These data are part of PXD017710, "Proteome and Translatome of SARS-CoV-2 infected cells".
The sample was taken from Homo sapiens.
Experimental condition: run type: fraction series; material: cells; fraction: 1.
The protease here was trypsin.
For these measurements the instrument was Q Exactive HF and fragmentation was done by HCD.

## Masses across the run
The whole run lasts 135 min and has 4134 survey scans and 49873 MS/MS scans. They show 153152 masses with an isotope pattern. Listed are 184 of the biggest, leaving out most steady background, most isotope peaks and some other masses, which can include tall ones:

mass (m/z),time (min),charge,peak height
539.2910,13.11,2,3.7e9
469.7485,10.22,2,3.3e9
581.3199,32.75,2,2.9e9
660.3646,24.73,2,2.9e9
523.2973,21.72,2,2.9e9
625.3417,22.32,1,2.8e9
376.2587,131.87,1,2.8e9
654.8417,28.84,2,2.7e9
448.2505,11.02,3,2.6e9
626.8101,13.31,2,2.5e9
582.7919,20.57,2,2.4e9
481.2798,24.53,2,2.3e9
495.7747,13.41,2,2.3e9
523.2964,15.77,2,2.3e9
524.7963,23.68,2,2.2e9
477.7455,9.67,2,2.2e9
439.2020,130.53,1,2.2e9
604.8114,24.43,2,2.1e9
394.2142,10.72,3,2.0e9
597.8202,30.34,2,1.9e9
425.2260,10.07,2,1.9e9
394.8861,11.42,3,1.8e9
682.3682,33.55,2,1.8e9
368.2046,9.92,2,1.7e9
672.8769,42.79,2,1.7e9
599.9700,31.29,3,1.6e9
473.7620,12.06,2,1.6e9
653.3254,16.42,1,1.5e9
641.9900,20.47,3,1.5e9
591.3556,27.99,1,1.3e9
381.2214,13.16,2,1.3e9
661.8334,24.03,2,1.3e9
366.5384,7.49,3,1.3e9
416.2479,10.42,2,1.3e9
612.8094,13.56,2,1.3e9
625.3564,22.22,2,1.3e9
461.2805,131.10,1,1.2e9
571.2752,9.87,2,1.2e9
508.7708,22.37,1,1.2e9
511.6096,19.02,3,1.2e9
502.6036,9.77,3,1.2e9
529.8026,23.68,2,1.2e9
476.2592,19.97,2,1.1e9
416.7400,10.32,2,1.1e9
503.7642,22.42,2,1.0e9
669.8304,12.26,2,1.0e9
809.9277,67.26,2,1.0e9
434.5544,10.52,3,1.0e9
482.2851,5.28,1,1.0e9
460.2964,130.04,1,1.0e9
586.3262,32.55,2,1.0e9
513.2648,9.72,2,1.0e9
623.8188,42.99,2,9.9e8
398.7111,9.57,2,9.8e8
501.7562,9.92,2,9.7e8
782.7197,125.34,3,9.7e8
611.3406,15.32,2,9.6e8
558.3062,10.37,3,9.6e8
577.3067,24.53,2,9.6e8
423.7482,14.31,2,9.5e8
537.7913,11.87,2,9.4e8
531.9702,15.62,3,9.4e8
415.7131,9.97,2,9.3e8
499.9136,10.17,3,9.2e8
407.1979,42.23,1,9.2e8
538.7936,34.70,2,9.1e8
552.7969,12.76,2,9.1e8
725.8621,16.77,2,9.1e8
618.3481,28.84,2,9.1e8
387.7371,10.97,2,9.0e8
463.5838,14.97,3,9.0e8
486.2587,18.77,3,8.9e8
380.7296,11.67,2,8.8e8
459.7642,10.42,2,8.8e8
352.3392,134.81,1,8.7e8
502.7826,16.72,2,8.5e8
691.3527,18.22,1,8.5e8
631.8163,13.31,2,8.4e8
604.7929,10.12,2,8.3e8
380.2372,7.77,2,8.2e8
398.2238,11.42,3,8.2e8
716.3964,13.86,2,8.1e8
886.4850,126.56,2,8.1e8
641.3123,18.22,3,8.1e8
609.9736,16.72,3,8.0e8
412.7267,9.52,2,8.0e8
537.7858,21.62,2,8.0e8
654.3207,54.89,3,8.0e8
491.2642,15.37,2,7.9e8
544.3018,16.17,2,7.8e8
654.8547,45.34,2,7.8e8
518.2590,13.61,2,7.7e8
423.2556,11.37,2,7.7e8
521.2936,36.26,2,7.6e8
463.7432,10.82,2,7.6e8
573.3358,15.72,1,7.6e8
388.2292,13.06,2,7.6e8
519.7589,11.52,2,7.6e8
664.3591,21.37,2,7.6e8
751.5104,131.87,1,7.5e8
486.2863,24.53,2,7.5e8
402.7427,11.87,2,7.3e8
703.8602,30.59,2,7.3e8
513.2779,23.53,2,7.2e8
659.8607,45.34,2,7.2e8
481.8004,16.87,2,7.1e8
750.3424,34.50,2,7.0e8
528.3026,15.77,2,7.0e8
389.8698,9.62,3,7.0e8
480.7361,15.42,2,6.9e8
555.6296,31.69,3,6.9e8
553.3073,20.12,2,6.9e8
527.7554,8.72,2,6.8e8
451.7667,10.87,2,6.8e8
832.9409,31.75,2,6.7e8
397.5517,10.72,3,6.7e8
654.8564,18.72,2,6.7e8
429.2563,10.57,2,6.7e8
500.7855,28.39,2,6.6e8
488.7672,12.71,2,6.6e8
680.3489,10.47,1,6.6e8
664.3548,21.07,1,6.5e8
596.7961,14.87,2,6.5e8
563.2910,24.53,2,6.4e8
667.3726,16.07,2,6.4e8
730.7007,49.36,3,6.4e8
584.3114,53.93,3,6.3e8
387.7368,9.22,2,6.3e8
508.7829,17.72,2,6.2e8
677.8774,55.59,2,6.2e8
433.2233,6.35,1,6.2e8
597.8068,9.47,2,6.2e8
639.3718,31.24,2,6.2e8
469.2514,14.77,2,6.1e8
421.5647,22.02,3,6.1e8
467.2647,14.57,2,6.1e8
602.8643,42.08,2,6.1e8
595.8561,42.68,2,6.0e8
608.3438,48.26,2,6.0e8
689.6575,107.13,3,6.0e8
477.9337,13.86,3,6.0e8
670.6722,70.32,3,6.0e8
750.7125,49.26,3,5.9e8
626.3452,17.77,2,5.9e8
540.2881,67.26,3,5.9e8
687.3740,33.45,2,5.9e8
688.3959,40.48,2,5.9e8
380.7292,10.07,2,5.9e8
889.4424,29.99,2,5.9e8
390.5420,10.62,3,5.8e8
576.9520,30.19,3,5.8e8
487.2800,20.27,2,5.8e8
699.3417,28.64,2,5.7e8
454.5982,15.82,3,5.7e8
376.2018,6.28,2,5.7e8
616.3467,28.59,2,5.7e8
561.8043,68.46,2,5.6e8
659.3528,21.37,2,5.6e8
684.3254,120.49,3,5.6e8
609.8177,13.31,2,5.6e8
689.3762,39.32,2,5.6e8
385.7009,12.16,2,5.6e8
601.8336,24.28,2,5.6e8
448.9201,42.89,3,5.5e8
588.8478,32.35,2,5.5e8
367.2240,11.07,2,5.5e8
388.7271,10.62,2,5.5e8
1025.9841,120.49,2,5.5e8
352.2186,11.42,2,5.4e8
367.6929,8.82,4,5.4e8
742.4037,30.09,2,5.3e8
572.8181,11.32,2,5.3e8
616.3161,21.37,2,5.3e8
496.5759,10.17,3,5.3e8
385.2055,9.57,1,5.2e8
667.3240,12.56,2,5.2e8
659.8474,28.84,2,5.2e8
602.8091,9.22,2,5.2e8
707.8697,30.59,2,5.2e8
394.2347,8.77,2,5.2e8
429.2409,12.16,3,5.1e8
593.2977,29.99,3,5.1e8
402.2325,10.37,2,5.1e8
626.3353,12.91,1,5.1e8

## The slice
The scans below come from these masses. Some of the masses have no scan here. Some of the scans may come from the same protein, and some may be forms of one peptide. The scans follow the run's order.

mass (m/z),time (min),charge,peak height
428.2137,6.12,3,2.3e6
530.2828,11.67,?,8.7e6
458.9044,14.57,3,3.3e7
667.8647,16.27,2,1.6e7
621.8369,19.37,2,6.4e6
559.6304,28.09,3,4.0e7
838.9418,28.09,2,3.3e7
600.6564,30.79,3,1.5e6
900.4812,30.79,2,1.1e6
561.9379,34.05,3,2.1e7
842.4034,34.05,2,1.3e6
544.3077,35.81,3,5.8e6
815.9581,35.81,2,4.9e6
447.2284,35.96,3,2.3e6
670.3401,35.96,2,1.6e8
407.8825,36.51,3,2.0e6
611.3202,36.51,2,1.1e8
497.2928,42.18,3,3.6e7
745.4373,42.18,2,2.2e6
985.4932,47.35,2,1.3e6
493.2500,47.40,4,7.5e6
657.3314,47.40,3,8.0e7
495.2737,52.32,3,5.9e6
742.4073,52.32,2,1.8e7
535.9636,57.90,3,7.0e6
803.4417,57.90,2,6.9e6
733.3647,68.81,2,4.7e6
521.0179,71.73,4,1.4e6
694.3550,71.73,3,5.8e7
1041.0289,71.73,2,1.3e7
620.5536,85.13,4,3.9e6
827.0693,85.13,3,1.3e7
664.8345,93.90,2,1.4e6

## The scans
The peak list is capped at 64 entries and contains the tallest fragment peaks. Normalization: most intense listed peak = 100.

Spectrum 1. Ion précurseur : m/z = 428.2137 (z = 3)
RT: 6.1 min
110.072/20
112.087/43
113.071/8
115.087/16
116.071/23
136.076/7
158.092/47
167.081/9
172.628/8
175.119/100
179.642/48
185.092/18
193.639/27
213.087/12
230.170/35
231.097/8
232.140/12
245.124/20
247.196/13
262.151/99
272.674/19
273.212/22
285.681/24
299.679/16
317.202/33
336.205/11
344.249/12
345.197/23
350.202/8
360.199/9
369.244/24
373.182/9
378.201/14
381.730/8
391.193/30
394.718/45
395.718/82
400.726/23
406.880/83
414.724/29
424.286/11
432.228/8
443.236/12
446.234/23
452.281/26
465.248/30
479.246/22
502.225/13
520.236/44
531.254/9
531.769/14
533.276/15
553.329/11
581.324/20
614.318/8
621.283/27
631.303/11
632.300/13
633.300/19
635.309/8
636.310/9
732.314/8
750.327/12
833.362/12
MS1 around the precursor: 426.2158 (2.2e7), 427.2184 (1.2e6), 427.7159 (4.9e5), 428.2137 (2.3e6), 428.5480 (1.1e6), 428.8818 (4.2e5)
Best hit: [TMT6plex]-RM[Oxidation]ETEESR (prob. 0.99)
Peak assignments: 112.087: Imm-R-NH3; 158.092: y1-NH3; 175.119: y1; 193.639: b1 2+; 230.170: cleaved tag; 245.124: y2-NH3; 262.151: y2; 373.182: y3-H2O; 391.193: y3; 406.880: p-CH4SO 3+; 502.225: y4-H2O; 520.236: y4; 621.283: y5; 732.314: y6-H2O; 750.327: y6; 833.362: y7-CH4SO

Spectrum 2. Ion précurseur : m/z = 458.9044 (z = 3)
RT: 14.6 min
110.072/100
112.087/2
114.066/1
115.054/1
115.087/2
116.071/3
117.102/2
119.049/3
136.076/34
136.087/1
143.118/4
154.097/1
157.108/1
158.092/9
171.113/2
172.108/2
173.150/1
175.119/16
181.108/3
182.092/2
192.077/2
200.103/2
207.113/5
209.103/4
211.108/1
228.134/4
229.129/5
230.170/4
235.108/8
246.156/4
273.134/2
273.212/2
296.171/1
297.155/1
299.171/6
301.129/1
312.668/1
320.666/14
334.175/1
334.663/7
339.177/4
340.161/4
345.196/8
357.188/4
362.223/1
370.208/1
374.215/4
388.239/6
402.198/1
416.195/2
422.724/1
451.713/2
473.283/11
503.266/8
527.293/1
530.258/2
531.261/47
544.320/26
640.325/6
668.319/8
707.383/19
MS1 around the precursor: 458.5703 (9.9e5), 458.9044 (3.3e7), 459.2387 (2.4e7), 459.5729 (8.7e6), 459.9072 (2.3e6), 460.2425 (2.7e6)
Best hit: [TMT6plex]-DDAHYAVQAR (prob. 0.99)
Peak assignments: 110.072: Imm-H; 112.087: Imm-R-NH3; 136.076: Imm-Y; 143.118: internal-AV-CO; 157.108: y1-H2O; 158.092: y1-NH3; 171.113: internal-AV; 172.108: internal-QA-CO; 175.119: y1; 181.108: internal-AH-CO; 200.103: internal-QA; 207.113: internal-YA-CO; 209.103: internal-AH; 228.134: internal-VQ; 229.129: y2-NH3; 230.170: cleaved tag; 235.108: internal-YA; 246.156: y2; 273.134: internal-HY-CO; 299.171: internal-AVQ; 301.129: internal-HY; 334.175: internal-YAV; 334.663: b4 2+; 345.196: b1; 357.188: y3-NH3; 370.208: internal-AVQA; 374.215: y3; 416.195: b5 2+; 422.724: y7 2+; 451.713: b6 2+; 473.283: y4; 503.266: a3; 527.293: y5-NH3; 531.261: b3; 544.320: y5; 640.325: a4; 668.319: b4; 707.383: y6

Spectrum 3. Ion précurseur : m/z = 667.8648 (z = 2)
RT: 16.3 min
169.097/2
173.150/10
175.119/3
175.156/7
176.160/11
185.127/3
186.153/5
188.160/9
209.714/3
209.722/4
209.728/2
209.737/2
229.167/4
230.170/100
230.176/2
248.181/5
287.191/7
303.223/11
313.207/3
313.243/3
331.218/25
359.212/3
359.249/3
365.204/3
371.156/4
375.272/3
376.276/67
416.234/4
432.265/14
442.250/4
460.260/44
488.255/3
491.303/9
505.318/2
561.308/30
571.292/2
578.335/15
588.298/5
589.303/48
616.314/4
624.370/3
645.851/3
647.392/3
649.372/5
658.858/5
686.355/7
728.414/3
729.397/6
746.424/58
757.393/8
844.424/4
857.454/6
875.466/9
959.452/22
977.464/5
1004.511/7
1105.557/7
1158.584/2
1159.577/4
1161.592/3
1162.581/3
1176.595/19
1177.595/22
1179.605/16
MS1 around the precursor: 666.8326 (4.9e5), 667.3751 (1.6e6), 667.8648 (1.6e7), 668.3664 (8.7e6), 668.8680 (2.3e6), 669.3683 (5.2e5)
Best hit: [TMT6plex]-TEEPASDK[TMT6plex] (prob. 0.99)
Peak assignments: 169.097: internal-PA; 230.170: cleaved tag; 303.223: a1; 331.218: b1; 359.249: y1-NH3; 365.204: y5-NH3 2+; 371.156: internal-PASD; 376.276: y1; 432.265: a2; 442.250: b2-H2O; 460.260: b2; 491.303: y2; 561.308: a3; 571.292: b3-H2O; 578.335: y3; 589.303: b3; 649.372: y4; 658.858: p-H2O 2+; 686.355: b4; 728.414: y5-H2O; 729.397: y5-NH3; 746.424: y5; 757.393: b5; 844.424: b6; 857.454: y6-H2O; 875.466: y6; 959.452: b7; 1004.511: y7

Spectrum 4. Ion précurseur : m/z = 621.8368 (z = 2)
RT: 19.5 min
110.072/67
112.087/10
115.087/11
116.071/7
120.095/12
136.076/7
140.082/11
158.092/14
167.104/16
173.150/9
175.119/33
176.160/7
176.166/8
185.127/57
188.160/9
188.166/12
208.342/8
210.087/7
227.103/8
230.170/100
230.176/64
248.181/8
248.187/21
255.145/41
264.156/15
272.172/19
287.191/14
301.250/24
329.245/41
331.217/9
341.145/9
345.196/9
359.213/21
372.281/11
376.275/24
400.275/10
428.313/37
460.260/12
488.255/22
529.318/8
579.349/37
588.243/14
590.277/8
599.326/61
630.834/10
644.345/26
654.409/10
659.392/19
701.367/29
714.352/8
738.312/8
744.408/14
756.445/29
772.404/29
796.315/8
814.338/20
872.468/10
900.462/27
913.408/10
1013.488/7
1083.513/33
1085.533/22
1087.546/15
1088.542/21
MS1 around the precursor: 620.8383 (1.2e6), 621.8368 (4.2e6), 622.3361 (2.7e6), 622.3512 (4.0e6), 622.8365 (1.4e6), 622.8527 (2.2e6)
Best hit: [TMT6plex]-GIEDGAQAPR (prob. 0.99)
Peak assignments: 112.087: Imm-R-NH3; 158.092: y1-NH3; 175.119: y1; 230.170: cleaved tag; 255.145: y2-NH3; 272.172: y2; 287.191: b1; 372.281: a2; 400.275: b2; 529.318: b3; 599.326: y6; 644.345: b4; 701.367: b5; 714.352: y7; 744.408: a6; 772.404: b6; 872.468: a7; 900.462: b7

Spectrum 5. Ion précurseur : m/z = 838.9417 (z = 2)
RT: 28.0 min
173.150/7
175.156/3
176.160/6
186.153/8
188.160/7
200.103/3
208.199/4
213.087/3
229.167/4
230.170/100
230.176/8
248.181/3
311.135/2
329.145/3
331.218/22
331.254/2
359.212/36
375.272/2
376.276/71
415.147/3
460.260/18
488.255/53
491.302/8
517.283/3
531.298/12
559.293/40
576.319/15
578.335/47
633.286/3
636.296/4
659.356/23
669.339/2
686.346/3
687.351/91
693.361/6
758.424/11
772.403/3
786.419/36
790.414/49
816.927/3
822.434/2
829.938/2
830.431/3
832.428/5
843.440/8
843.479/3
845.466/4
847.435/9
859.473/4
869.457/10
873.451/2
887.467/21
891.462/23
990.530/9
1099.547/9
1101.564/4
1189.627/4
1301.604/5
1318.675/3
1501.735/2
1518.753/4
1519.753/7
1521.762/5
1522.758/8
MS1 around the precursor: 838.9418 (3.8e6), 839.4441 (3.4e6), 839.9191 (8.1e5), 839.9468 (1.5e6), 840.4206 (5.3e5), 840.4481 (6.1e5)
Best hit: [TMT6plex]-EEAQVTPDSDK[TMT6plex] (prob. 0.99)
Peak assignments: 200.103: internal-AQ; 213.087: internal-PD; 230.170: cleaved tag; 311.135: internal-EAQ-H2O; 329.145: internal-EAQ; 331.218: a1; 359.212: b1; 376.276: y1; 415.147: internal-PDSD; 460.260: a2; 488.255: b2; 491.302: y2; 531.298: a3; 559.293: b3; 578.335: y3; 659.356: a4; 669.339: b4-H2O; 687.351: b4; 693.361: y4; 758.424: a5; 772.403: y5-H2O; 786.419: b5; 790.414: y5; 829.938: p-H2O 2+; 830.431: p-NH3 2+; 859.473: a6; 869.457: b6-H2O; 873.451: y6-H2O; 887.467: b6; 891.462: y6; 990.530: y7; 1099.547: b8; 1101.564: y8-NH3; 1189.627: y9; 1301.604: b10; 1318.675: y10

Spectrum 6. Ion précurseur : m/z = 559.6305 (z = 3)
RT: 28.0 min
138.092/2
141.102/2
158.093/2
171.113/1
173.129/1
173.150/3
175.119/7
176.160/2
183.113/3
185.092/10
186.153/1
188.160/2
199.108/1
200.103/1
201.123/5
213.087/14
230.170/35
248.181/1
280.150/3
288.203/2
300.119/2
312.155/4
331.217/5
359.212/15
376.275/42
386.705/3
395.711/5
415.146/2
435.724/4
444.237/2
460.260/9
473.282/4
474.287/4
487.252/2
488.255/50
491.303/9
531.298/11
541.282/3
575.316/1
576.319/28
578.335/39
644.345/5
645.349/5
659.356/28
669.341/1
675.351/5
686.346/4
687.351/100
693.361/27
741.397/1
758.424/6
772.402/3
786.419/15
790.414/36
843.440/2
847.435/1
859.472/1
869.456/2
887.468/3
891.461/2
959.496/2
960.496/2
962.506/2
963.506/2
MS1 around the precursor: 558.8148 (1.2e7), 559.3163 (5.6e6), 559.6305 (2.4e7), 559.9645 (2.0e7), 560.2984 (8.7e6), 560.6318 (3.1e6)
The same neutral mass as scan 5, at another charge and at about the same time. Shared peaks include scan 5's b5, b6, y1, y2, y3, y4, y5 and y6.
Best hit: [TMT6plex]-EEAQVTPDSDK[TMT6plex] (prob. 0.99)
Peak assignments: 171.113: internal-TP-CO; 173.129: internal-VT-CO; 183.113: internal-VT-H2O; 185.092: internal-PD-CO; 199.108: internal-TP; 200.103: internal-AQ; 201.123: internal-VT; 213.087: internal-PD; 230.170: cleaved tag; 300.119: internal-PDS; 331.217: a1; 359.212: b1; 376.275: y1; 386.705: y5-H2O 2+; 395.711: y5 2+; 415.146: internal-PDSD; 460.260: a2; 487.252: y7-NH3 2+; 488.255: b2; 491.303: y2; 531.298: a3; 541.282: b3-H2O; 578.335: y3; 659.356: a4; 669.341: b4-H2O; 675.351: y4-H2O; 687.351: b4; 693.361: y4; 758.424: a5; 772.402: y5-H2O; 786.419: b5; 790.414: y5; 859.472: a6; 869.456: b6-H2O; 887.468: b6; 891.461: y6

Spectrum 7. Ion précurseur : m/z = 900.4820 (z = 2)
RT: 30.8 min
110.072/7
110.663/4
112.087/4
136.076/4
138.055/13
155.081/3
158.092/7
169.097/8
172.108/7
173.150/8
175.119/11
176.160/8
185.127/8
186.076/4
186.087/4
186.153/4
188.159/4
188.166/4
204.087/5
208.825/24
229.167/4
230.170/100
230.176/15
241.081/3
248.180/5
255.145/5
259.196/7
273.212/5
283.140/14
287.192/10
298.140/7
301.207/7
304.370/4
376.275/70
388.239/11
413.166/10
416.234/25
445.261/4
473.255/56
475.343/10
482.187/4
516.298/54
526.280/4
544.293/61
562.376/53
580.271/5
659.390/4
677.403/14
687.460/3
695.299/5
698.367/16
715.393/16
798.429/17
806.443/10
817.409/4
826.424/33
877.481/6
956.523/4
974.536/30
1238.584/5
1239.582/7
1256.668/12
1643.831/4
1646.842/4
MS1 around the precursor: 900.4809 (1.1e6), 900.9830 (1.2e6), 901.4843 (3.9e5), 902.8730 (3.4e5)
Best hit: [TMT6plex]-GEGAPGQPAEDSVK[TMT6plex] (prob. 0.99)
Peak assignments: 155.081: internal-PG; 158.092: internal-GQ-CO; 169.097: internal-AP; 186.087: internal-GQ; 230.170: cleaved tag; 259.196: a1; 283.140: internal-PGQ; 287.192: b1; 298.140: internal-PAE; 376.275: y1; 388.239: a2; 413.166: internal-PAED; 416.234: b2; 445.261: a3; 473.255: b3; 475.343: y2; 516.298: a4; 526.280: b4-H2O; 544.293: b4; 562.376: y3; 580.271: internal-PGQPAE; 659.390: y4-H2O; 677.403: y4; 698.367: b6; 798.429: a7; 806.443: y5; 826.424: b7; 877.481: y6; 956.523: y7-H2O; 974.536: y7; 1238.584: b11; 1239.582: b11 isotope; 1256.668: y10

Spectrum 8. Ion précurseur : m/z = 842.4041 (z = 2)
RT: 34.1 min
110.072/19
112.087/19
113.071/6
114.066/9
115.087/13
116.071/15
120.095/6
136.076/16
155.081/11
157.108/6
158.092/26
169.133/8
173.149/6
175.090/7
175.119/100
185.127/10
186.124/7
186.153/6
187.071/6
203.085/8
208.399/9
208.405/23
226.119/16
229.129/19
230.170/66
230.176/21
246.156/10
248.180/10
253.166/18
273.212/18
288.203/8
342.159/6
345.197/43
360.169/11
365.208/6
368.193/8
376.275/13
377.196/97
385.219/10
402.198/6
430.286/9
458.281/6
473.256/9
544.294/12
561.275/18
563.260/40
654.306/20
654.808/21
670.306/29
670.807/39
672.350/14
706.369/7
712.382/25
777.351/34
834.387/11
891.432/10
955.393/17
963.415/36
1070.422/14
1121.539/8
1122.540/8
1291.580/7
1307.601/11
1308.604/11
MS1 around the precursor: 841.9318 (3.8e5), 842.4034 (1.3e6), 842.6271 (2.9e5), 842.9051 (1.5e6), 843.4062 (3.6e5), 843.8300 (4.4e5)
Best hit: [TMT6plex]-DIRDYNDADMAR (prob. 0.99)
Peak assignments: 112.087: Imm-R-NH3; 136.076: Imm-Y; 157.108: y1-H2O; 158.092: y1-NH3; 175.090: internal-MA-CO; 175.119: y1; 187.071: internal-DA; 203.085: internal-MA; 229.129: y2-NH3; 230.170: cleaved tag; 246.156: y2; 345.197: b1; 360.169: y3-NH3; 377.196: y3; 385.219: internal-IRD; 430.286: a2; 458.281: b2; 561.275: b7 2+; 563.260: y5; 654.306: b9 2+; 654.808: b9 2+ isotope; 670.306: y11 2+; 670.807: y11 2+ isotope; 712.382: b4-NH3; 955.393: y8; 1070.422: y9; 1121.539: b7; 1122.540: b7 isotope; 1307.601: b9; 1308.604: b9 isotope

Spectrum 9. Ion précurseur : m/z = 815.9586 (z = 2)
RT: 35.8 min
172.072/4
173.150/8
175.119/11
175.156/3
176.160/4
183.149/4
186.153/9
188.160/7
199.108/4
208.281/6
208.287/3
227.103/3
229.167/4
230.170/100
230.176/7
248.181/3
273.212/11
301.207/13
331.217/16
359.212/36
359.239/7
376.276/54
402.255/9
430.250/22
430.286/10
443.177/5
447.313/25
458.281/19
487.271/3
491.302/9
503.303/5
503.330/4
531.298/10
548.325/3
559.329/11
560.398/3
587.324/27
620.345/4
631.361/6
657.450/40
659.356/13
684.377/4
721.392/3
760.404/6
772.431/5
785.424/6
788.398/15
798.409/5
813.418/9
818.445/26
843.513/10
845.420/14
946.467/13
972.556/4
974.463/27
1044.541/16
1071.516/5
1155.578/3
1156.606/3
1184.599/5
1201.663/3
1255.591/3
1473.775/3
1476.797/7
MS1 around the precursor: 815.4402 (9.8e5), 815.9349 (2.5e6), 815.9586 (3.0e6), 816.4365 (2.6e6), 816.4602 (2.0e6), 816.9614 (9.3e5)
Best hit: [TMT6plex]-AETQEGEPIAK[TMT6plex] (prob. 0.99)
Peak assignments: 199.108: internal-EP-CO; 227.103: internal-EP; 230.170: cleaved tag; 273.212: a1; 301.207: b1; 376.276: y1; 402.255: a2; 430.250: b2; 430.286: y2-NH3; 447.313: y2; 503.303: a3; 531.298: b3; 560.398: y3; 631.361: a4; 657.450: y4; 659.356: b4; 760.404: a5; 788.398: b5; 843.513: y6; 845.420: b6; 946.467: a7; 972.556: y7; 974.463: b7; 1071.516: b8; 1156.606: a9; 1184.599: b9; 1201.663: y9
Another precursor seems to contribute: [TMT6plex]-EVEPEPTEDK[TMT6plex], charge 2, m/z 815.93; its peaks: 458.281: b2; 491.302: y2; 587.324: b3; 620.345: y3; 684.377: b4; 721.392: y4; 813.418: b5; 818.445: y5; 1044.541: y7; 1255.591: b9

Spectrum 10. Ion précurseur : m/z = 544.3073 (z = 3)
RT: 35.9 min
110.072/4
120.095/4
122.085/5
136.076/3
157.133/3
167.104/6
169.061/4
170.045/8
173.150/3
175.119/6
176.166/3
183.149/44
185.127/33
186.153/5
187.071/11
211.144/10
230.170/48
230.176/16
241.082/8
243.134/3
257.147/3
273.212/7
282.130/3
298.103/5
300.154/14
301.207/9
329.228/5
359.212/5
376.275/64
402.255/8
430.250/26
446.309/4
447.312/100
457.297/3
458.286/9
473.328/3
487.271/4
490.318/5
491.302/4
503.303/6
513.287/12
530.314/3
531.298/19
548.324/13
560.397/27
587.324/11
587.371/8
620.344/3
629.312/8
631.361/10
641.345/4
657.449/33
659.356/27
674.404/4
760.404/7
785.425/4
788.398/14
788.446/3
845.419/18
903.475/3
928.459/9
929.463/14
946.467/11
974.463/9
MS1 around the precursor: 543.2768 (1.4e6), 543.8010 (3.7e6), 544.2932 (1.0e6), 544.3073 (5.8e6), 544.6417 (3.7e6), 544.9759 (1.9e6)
Same neutral mass as scan 9, at another charge and at about the same time. Shared peaks include scan 9's b4, b5, b6, b7, y1, y2, y3 and y4.
Best hit: [TMT6plex]-AETQEGEPIAK[TMT6plex] (prob. 0.99)
Peak assignments: 157.133: internal-IA-CO; 169.061: internal-EG-H2O; 183.149: internal-PI-CO; 185.127: internal-IA; 187.071: internal-EG; 211.144: internal-PI; 230.170: cleaved tag; 273.212: a1; 301.207: b1; 329.228: y4 2+; 376.275: y1; 402.255: a2; 430.250: b2; 447.312: y2; 503.303: a3; 513.287: b3-H2O; 531.298: b3; 560.397: y3; 631.361: a4; 641.345: b4-H2O; 657.449: y4; 659.356: b4; 760.404: a5; 788.398: b5; 845.419: b6; 946.467: a7; 974.463: b7

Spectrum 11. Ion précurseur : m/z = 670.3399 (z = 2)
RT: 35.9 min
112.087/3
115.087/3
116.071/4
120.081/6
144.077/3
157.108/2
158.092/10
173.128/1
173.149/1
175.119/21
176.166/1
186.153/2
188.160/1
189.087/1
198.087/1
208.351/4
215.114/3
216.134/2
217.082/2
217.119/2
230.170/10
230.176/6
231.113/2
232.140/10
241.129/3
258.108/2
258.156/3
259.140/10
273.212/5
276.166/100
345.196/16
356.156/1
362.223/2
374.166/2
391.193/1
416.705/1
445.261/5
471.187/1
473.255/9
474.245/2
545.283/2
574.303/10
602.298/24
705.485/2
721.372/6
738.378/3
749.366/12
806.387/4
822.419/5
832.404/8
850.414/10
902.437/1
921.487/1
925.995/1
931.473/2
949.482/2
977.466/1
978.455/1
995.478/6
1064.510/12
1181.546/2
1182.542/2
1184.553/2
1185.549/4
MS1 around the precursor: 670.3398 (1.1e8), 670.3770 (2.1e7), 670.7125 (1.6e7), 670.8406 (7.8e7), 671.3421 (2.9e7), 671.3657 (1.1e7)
Best hit: [TMT6plex]-DQEFTVDTR (prob. 0.99)
Peak assignments: 112.087: Imm-R-NH3; 120.081: Imm-F; 157.108: y1-H2O; 158.092: y1-NH3; 175.119: y1; 189.087: internal-DT-CO; 217.082: internal-DT; 230.170: cleaved tag; 258.108: internal-QE; 258.156: y2-H2O; 259.140: y2-NH3; 276.166: y2; 345.196: b1; 374.166: y3-NH3; 391.193: y3; 445.261: a2; 473.255: b2; 574.303: a3; 602.298: b3; 721.372: a4; 738.378: y6; 749.366: b4; 822.419: a5; 832.404: b5-H2O; 850.414: b5; 921.487: a6; 931.473: b6-H2O; 949.482: b6; 977.466: y8-H2O; 978.455: y8-NH3; 995.478: y8; 1064.510: b7

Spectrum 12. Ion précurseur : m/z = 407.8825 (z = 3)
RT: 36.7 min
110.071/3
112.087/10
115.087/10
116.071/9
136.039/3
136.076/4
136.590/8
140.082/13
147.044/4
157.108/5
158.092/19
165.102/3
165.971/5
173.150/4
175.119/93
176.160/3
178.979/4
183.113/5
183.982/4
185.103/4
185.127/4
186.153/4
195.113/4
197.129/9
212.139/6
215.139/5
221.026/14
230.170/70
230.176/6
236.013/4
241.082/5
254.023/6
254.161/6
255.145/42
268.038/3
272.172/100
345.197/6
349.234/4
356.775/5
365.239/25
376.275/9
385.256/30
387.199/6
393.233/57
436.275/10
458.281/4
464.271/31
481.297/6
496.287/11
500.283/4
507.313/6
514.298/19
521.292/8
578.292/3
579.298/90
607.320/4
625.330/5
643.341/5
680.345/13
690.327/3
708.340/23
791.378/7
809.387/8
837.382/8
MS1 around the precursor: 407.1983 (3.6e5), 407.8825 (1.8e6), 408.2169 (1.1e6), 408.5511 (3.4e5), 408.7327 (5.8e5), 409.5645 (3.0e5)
Best hit: [TMT6plex]-YADEEIPR (prob. 0.99)
Peak assignments: 112.087: Imm-R-NH3; 136.076: Imm-Y; 136.590: y2 2+; 157.108: y1-H2O; 158.092: y1-NH3; 175.119: y1; 230.170: cleaved tag; 254.161: y2-H2O; 255.145: y2-NH3; 272.172: y2; 365.239: a1; 385.256: y3; 393.233: b1; 436.275: a2; 464.271: b2; 496.287: y4-H2O; 514.298: y4; 579.298: b3; 625.330: y5-H2O; 643.341: y5; 680.345: a4; 690.327: b4-H2O; 708.340: b4; 809.387: a5; 837.382: b5

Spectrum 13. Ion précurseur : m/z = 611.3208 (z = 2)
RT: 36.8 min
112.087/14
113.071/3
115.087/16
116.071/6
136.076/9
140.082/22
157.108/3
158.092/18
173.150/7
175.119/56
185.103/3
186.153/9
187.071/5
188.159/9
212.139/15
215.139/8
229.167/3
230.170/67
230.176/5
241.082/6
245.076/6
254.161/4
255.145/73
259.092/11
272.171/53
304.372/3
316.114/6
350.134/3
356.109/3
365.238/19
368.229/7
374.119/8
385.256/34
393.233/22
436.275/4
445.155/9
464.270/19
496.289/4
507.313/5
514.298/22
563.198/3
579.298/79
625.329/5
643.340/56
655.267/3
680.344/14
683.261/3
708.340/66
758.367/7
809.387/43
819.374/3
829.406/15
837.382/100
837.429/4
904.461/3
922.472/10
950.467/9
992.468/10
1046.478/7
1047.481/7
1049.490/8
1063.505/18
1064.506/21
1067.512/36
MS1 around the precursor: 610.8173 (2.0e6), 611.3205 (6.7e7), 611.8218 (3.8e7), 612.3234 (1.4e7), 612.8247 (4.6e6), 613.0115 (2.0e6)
The same neutral mass as scan 12, at another charge and at about the same time. Shared peaks include that scan's b3, b4, b5, y1, y2, y3, y4 and y5.
Best hit: [TMT6plex]-YADEEIPR (prob. 0.99)
Peak assignments: 112.087: Imm-R-NH3; 136.076: Imm-Y; 157.108: y1-H2O; 158.092: y1-NH3; 175.119: y1; 187.071: internal-AD; 230.170: cleaved tag; 241.082: internal-EE-H2O; 245.076: internal-DE; 254.161: y2-H2O; 255.145: y2-NH3; 259.092: internal-EE; 272.171: y2; 316.114: internal-ADE; 356.109: internal-DEE-H2O; 365.238: a1; 368.229: y3-NH3; 374.119: internal-DEE; 385.256: y3; 393.233: b1; 436.275: a2; 445.155: internal-ADEE; 464.270: b2; 496.289: y4-H2O; 514.298: y4; 579.298: b3; 625.329: y5-H2O; 643.340: y5; 680.344: a4; 708.340: b4; 758.367: y6; 809.387: a5; 819.374: b5-H2O; 829.406: y7; 837.382: b5; 922.472: a6; 950.467: b6

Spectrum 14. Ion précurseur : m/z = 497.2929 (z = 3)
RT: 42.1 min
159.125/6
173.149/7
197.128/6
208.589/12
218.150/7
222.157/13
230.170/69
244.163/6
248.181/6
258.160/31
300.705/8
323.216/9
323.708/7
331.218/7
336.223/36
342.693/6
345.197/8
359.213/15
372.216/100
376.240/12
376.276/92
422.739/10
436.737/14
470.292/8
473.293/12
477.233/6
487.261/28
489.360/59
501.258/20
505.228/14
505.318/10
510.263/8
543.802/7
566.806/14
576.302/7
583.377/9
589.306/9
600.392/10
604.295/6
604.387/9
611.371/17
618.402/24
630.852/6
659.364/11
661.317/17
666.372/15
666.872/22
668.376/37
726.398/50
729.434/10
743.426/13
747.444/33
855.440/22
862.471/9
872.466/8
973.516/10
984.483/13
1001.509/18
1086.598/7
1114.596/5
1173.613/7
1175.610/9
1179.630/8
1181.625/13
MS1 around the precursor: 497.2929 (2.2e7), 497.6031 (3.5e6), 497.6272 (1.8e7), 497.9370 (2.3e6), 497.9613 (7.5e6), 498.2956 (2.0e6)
Best hit: [TMT6plex]-ERLDEELK[TMT6plex] (prob. 0.99)
Peak assignments: 230.170: cleaved tag; 258.160: b2 2+; 331.218: a1; 359.213: b1; 372.216: b4 2+; 376.276: y1; 436.737: b5 2+; 489.360: y2; 501.258: b6 2+; 600.392: y3-H2O; 611.371: b3-NH3; 618.402: y3; 726.398: b4-NH3; 729.434: y4-H2O; 743.426: b4; 747.444: y4; 855.440: b5-NH3; 862.471: y5; 872.466: b5; 973.516: a6; 984.483: b6-NH3; 1001.509: b6; 1086.598: a7; 1114.596: b7

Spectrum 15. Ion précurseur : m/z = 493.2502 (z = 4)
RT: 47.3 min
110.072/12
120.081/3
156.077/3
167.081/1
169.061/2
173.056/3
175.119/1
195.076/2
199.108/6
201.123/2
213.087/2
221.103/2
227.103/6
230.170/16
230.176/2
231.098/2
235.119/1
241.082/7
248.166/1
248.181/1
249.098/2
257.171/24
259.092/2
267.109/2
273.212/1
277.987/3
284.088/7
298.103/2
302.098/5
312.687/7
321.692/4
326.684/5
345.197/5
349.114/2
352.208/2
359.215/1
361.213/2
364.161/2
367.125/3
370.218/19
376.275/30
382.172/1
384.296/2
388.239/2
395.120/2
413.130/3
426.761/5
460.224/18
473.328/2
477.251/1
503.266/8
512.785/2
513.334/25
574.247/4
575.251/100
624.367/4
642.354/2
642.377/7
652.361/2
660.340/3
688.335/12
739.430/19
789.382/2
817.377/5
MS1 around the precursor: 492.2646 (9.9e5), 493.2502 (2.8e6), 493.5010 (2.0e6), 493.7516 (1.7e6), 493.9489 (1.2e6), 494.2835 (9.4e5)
Best hit: [TMT6plex]-DDDIEEGDLPEHK[TMT6plex] (prob. 0.99)
Peak assignments: 110.072: Imm-H; 173.056: internal-GD; 199.108: internal-PE-CO; 227.103: internal-PE; 230.170: cleaved tag; 231.098: internal-EE-CO; 241.082: internal-EE-H2O; 249.098: internal-EH-H2O; 257.171: y2 2+; 259.092: internal-EE; 267.109: internal-EH; 284.088: internal-EGD-H2O; 302.098: internal-EGD; 312.687: y3-H2O 2+; 321.692: y3 2+; 345.197: b1; 361.213: y4-H2O 2+; 364.161: internal-PEH; 370.218: y4 2+; 376.275: y1; 426.761: y5 2+; 460.224: b2; 512.785: y7 2+; 513.334: y2; 575.251: b3; 624.367: y3-H2O; 642.377: y3; 660.340: a4; 688.335: b4; 739.430: y4; 789.382: a5; 817.377: b5

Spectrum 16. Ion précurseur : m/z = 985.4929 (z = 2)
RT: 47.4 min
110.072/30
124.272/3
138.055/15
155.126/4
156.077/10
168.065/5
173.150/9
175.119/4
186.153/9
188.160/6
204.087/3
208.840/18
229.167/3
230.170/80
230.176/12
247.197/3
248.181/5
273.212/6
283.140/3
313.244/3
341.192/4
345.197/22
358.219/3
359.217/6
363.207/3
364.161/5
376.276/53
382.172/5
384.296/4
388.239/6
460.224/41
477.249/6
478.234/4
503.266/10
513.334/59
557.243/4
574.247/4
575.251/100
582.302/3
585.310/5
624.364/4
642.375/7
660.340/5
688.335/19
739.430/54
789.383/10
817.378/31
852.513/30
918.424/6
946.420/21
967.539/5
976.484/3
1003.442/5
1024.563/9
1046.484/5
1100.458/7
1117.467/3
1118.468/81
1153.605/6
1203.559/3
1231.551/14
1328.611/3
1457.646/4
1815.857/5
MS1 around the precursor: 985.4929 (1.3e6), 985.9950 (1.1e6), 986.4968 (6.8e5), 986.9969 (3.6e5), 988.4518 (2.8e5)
The same neutral mass as scan 15, in a different charge state and at about the same time. The peaks in common include that scan's b2, b3, b4, b5, y1, y2, y3 and y4.
Best hit: [TMT6plex]-DDDIEEGDLPEHK[TMT6plex] (prob. 0.99)
Peak assignments: 110.072: Imm-H; 230.170: cleaved tag; 345.197: b1; 364.161: internal-PEH; 376.276: y1; 460.224: b2; 513.334: y2; 557.243: b3-H2O; 575.251: b3; 624.364: y3-H2O; 642.375: y3; 660.340: a4; 688.335: b4; 739.430: y4; 789.383: a5; 817.378: b5; 852.513: y5; 918.424: a6; 946.420: b6; 967.539: y6; 976.484: p-H2O 2+; 1003.442: b7; 1024.563: y7; 1100.458: b8-H2O; 1118.468: b8; 1153.605: y8; 1203.559: a9; 1231.551: b9; 1328.611: b10; 1457.646: b11

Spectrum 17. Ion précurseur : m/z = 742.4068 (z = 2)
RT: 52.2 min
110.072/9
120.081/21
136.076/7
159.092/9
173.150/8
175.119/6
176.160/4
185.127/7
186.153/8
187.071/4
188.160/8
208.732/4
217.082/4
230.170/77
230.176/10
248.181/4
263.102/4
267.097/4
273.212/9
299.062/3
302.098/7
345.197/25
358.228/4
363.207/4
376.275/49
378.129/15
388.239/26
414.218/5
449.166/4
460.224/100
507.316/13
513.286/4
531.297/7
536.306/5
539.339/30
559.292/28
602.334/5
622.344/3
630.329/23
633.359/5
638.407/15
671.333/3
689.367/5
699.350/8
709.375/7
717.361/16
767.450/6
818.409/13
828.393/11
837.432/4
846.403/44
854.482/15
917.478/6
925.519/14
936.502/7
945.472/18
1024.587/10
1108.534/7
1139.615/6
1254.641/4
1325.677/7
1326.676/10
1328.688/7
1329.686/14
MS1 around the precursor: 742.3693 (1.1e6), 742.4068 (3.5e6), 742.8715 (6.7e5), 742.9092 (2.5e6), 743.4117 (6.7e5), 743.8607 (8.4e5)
Best hit: [TMT6plex]-DDVASEVYK[TMT6plex] (prob. 0.99)
Peak assignments: 136.076: Imm-Y; 217.082: internal-SE; 230.170: cleaved tag; 345.197: b1; 376.275: y1; 460.224: b2; 531.297: a3; 539.339: y2; 559.292: b3; 602.334: a4; 630.329: b4; 638.407: y3; 689.367: a5; 699.350: b5-H2O; 717.361: b5; 767.450: y4; 818.409: a6; 828.393: b6-H2O; 846.403: b6; 854.482: y5; 917.478: a7; 925.519: y6; 945.472: b7; 1024.587: y7; 1108.534: b8; 1139.615: y8

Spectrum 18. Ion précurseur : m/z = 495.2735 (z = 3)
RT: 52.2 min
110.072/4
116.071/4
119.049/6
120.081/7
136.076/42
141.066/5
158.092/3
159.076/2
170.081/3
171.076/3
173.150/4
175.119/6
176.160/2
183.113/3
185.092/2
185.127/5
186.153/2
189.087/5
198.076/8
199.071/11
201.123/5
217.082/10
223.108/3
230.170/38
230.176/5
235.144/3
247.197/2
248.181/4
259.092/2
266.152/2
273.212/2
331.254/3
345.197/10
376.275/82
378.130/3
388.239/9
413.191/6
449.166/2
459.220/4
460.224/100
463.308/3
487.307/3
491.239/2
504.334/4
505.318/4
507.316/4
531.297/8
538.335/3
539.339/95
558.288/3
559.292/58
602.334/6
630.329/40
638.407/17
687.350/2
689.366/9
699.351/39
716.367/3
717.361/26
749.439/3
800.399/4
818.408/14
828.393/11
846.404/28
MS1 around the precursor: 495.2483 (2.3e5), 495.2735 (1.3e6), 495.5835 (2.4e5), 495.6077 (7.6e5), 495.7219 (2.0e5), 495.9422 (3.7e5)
Same neutral mass as scan 17, in a different charge state and at about the same time. Recurring here: scan 17's b2, b3, b4, b5, b6, y1, y2 and y3.
Best hit: [TMT6plex]-DDVASEVYK[TMT6plex] (prob. 0.99)
Peak assignments: 136.076: Imm-Y; 141.066: internal-AS-H2O; 159.076: internal-AS; 189.087: internal-SE-CO; 199.071: internal-SE-H2O; 217.082: internal-SE; 230.170: cleaved tag; 345.197: b1; 376.275: y1; 460.224: b2; 531.297: a3; 539.339: y2; 559.292: b3; 602.334: a4; 630.329: b4; 638.407: y3; 689.366: a5; 699.351: b5-H2O; 717.361: b5; 749.439: y4-H2O; 818.408: a6; 828.393: b6-H2O; 846.404: b6

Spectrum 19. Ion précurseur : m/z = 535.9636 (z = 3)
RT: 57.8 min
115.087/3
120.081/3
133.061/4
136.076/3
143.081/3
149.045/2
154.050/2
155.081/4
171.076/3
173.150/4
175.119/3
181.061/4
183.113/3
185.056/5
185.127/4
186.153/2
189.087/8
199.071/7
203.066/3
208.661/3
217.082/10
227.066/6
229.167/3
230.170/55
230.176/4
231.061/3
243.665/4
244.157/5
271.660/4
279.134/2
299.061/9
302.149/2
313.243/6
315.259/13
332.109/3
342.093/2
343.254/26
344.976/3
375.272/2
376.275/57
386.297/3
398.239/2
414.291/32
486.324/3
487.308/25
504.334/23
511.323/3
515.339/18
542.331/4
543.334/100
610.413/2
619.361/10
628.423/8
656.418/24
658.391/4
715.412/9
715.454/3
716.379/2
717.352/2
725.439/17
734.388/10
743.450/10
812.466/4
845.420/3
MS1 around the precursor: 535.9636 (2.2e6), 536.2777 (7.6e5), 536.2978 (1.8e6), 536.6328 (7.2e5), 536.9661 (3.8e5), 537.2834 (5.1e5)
Best hit: [TMT6plex]-IAELSEDDQK[TMT6plex] (prob. 0.99)
Peak assignments: 189.087: internal-SE-CO; 199.071: internal-SE-H2O; 203.066: internal-DD-CO; 217.082: internal-SE; 230.170: cleaved tag; 231.061: internal-DD; 244.157: y2-NH3 2+; 315.259: a1; 332.109: internal-SED; 343.254: b1; 376.275: y1; 386.297: a2; 414.291: b2; 486.324: y2-H2O; 487.308: y2-NH3; 504.334: y2; 515.339: a3; 543.334: b3; 619.361: y3; 628.423: a4; 656.418: b4; 715.454: a5; 716.379: y4-H2O; 725.439: b5-H2O; 734.388: y4; 743.450: b5; 845.420: y5-H2O

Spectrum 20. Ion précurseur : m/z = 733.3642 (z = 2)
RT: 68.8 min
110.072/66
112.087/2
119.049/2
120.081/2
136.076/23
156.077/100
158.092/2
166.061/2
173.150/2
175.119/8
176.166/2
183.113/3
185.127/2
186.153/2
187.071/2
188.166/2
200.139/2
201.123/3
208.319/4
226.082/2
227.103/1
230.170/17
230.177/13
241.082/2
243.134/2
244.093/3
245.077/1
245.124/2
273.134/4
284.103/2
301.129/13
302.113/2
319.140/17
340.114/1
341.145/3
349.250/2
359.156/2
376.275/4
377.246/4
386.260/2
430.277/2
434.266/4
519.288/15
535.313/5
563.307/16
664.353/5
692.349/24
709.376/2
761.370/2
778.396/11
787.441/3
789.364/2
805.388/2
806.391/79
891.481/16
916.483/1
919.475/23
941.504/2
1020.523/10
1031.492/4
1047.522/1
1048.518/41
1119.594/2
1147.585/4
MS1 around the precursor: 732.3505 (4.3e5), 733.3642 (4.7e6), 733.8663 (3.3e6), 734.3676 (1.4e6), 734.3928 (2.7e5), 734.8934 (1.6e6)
Best hit: [TMT6plex]-FGEENIEVYH (prob. 0.99)
Peak assignments: 110.072: Imm-H; 120.081: Imm-F; 136.076: Imm-Y; 156.077: y1; 187.071: internal-GE; 226.082: internal-EN-H2O; 230.170: cleaved tag; 243.134: internal-IE; 244.093: internal-EN; 301.129: y2-H2O; 319.140: y2; 349.250: a1; 434.266: b2; 535.313: a3; 563.307: b3; 664.353: a4; 692.349: b4; 778.396: a5; 789.364: b5-NH3; 806.391: b5; 891.481: a6; 919.475: b6; 1020.523: a7; 1031.492: b7-NH3; 1048.518: b7; 1119.594: a8; 1147.585: b8

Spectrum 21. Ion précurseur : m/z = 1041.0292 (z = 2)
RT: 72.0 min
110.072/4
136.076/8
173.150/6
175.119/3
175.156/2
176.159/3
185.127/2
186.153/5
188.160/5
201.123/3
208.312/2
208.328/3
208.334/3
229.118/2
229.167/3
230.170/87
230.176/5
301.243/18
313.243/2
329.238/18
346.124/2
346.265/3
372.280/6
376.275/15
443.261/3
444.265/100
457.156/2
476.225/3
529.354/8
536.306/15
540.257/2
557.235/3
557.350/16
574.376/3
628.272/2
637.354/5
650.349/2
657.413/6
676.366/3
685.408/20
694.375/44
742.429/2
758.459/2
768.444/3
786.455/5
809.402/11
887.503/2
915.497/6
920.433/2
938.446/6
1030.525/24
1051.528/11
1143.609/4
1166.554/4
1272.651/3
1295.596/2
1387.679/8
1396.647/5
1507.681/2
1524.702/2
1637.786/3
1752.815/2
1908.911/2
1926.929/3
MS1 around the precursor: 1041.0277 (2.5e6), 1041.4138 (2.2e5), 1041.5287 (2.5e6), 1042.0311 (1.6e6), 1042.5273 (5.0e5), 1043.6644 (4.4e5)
Best hit: [TMT6plex]-VDIQTEDLEDGTC[Carbamidomethyl]K[TMT6plex] (prob. 0.99)
Peak assignments: 201.123: internal-DI-CO; 229.118: internal-DI; 230.170: cleaved tag; 301.243: a1; 329.238: b1; 346.124: internal-TED; 376.275: y1; 444.265: b2; 529.354: a3; 536.306: y2; 557.350: b3; 637.354: y3; 657.413: a4; 676.366: y4-H2O; 685.408: b4; 694.375: y4; 758.459: a5; 768.444: b5-H2O; 786.455: b5; 809.402: y5; 887.503: a6; 915.497: b6; 920.433: y6-H2O; 938.446: y6; 1030.525: b7; 1051.528: y7; 1143.609: b8; 1166.554: y8; 1272.651: b9; 1295.596: y9; 1387.679: b10; 1396.647: y10; 1507.681: y11-NH3; 1524.702: y11; 1637.786: y12; 1752.815: y13

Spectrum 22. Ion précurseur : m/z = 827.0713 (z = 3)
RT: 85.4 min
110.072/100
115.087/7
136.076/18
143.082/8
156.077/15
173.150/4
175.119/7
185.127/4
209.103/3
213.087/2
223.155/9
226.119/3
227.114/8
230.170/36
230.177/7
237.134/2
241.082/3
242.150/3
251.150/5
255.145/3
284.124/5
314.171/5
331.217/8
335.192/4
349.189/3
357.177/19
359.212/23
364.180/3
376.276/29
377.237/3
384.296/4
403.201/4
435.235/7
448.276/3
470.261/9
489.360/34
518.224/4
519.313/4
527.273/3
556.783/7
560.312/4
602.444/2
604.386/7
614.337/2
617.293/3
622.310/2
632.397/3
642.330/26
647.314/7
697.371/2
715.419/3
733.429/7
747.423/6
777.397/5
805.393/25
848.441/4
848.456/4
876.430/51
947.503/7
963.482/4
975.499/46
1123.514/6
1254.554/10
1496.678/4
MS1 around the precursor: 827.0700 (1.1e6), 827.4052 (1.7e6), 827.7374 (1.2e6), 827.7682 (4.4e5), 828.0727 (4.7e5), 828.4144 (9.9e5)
Best hit: [TMT6plex]-EPGEYAVHIMC[Carbamidomethyl]DDEDIK[TMT6plex] (prob. 0.99)
Peak assignments: 110.072: Imm-H; 136.076: Imm-Y; 223.155: internal-HI-CO; 230.170: cleaved tag; 237.134: internal-VH; 251.150: internal-HI; 284.124: internal-PGE; 331.217: a1; 359.212: b1; 376.276: y1; 489.360: y2; 518.224: internal-PGEYA; 556.783: b8 2+; 604.386: y3; 614.337: a4; 617.293: internal-PGEYAV; 642.330: b4; 715.419: y4-H2O; 733.429: y4; 777.397: a5; 805.393: b5; 848.441: a6; 848.456: y5; 876.430: b6; 947.503: a7; 963.482: y6; 975.499: b7; 1123.514: y7; 1254.554: y8

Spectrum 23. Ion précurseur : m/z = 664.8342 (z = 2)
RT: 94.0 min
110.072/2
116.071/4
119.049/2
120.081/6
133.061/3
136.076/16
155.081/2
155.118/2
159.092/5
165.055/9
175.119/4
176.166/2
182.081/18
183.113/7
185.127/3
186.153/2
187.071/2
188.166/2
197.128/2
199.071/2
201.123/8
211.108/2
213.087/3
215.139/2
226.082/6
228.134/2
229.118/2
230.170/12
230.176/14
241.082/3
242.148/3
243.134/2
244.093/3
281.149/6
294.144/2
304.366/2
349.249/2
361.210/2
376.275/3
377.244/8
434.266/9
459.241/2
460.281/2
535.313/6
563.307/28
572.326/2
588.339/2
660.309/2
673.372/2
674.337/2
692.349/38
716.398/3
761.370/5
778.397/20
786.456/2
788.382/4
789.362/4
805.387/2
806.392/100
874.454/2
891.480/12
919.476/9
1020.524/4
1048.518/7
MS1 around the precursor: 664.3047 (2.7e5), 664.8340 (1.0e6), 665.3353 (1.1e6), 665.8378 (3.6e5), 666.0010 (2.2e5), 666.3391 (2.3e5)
Compared with scan 20, this peptide measures about 137.06 Da lighter. Recurring here: scan 20's b2, b3, b4, b5, b6 and b7. Shifted by that mass: that scan's y2 to 182.081 (y1 here).
Best hit: [TMT6plex]-FGEENIEVY (prob. 0.99)
Peak assignments: 120.081: Imm-F; 136.076: Imm-Y; 182.081: y1; 187.071: internal-GE; 201.123: internal-EV-CO; 211.108: internal-EV-H2O; 215.139: internal-IE-CO; 226.082: internal-EN-H2O; 228.134: internal-NI; 229.118: internal-EV; 230.170: cleaved tag; 243.134: internal-IE; 244.093: internal-EN; 281.149: y2; 349.249: a1; 377.244: b1; 434.266: b2; 535.313: a3; 563.307: b3; 674.337: b4-H2O; 692.349: b4; 778.397: a5; 788.382: b5-H2O; 789.362: b5-NH3; 806.392: b5; 891.480: a6; 919.476: b6; 1020.524: a7; 1048.518: b7

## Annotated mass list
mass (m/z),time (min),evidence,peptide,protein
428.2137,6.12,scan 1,[TMT6plex]-RM[Oxidation]ETEESR,GTPBP4
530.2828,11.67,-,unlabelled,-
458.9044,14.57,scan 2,[TMT6plex]-DDAHYAVQAR,GTPBP4
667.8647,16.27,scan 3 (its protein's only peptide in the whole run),[TMT6plex]-TEEPASDK[TMT6plex],TMEM63A (rests on one peptide)
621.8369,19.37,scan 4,[TMT6plex]-GIEDGAQAPR,PITPNM1
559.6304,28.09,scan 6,[TMT6plex]-EEAQVTPDSDK[TMT6plex],FLNB
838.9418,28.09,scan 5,[TMT6plex]-EEAQVTPDSDK[TMT6plex],FLNB
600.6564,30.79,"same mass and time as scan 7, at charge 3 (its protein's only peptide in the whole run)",[TMT6plex]-GEGAPGQPAEDSVK[TMT6plex],FOXP4 (rests on one peptide)
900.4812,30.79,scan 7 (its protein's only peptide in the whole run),[TMT6plex]-GEGAPGQPAEDSVK[TMT6plex],FOXP4 (rests on one peptide)
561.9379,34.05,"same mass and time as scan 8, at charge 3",[TMT6plex]-DIRDYNDADMAR,MESD
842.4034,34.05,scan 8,[TMT6plex]-DIRDYNDADMAR,MESD
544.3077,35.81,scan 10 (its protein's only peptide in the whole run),[TMT6plex]-AETQEGEPIAK[TMT6plex],PPIE (rests on one peptide)
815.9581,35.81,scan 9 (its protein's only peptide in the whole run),[TMT6plex]-AETQEGEPIAK[TMT6plex],PPIE (rests on one peptide)
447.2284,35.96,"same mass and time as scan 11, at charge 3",[TMT6plex]-DQEFTVDTR,FLNB
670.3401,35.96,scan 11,[TMT6plex]-DQEFTVDTR,FLNB
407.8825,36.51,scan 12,[TMT6plex]-YADEEIPR,FLNB
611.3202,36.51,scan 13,[TMT6plex]-YADEEIPR,FLNB
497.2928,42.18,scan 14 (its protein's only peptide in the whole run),[TMT6plex]-ERLDEELK[TMT6plex],PAM16 (or a close relative) (rests on one peptide)
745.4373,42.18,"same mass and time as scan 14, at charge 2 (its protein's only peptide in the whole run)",[TMT6plex]-ERLDEELK[TMT6plex],PAM16 (or a close relative) (rests on one peptide)
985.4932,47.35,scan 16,[TMT6plex]-DDDIEEGDLPEHK[TMT6plex],MESD
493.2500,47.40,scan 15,[TMT6plex]-DDDIEEGDLPEHK[TMT6plex],MESD
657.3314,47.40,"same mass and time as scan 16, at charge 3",[TMT6plex]-DDDIEEGDLPEHK[TMT6plex],MESD
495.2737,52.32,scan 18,[TMT6plex]-DDVASEVYK[TMT6plex],PIGS
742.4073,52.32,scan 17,[TMT6plex]-DDVASEVYK[TMT6plex],PIGS
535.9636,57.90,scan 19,[TMT6plex]-IAELSEDDQK[TMT6plex],GTPBP4
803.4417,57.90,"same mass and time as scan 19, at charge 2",[TMT6plex]-IAELSEDDQK[TMT6plex],GTPBP4
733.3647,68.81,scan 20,[TMT6plex]-FGEENIEVYH,TXNRD1
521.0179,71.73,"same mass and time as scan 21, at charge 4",[TMT6plex]-VDIQTEDLEDGTC[Carbamidomethyl]K[TMT6plex],FLNB
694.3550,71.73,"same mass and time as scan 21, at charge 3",[TMT6plex]-VDIQTEDLEDGTC[Carbamidomethyl]K[TMT6plex],FLNB
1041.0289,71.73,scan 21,[TMT6plex]-VDIQTEDLEDGTC[Carbamidomethyl]K[TMT6plex],FLNB
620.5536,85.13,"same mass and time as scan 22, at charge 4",[TMT6plex]-EPGEYAVHIMC[Carbamidomethyl]DDEDIK[TMT6plex],FLNB
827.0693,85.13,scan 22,[TMT6plex]-EPGEYAVHIMC[Carbamidomethyl]DDEDIK[TMT6plex],FLNB
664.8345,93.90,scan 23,[TMT6plex]-FGEENIEVY,TXNRD1

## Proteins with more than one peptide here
- Scans 1, 2 and 19: 3 peptides of GTP-binding protein 4 (GTPBP4, Q9BZE4). These scans cover residues 296-305, 387-394 and 535-544 of its 634 residues.
- Scans 5, 6, 11, 12, 13, 21 and 22: 5 peptides of Filamin-B (FLNB, O75369). These scans cover residues 301-311, 612-628, 961-969, 1497-1504 and 2045-2058 of its 2602 residues.
- Scans 8, 15 and 16: 2 peptides of LRP chaperone MESD (MESD, Q14696). These scans cover residues 54-65 and 73-85 of its 234 residues.
- Scans 20 and 23: 2 peptides of Thioredoxin reductase 1, cytoplasmic (TXNRD1, Q16881). These scans cover residues 544-553 of its 649 residues.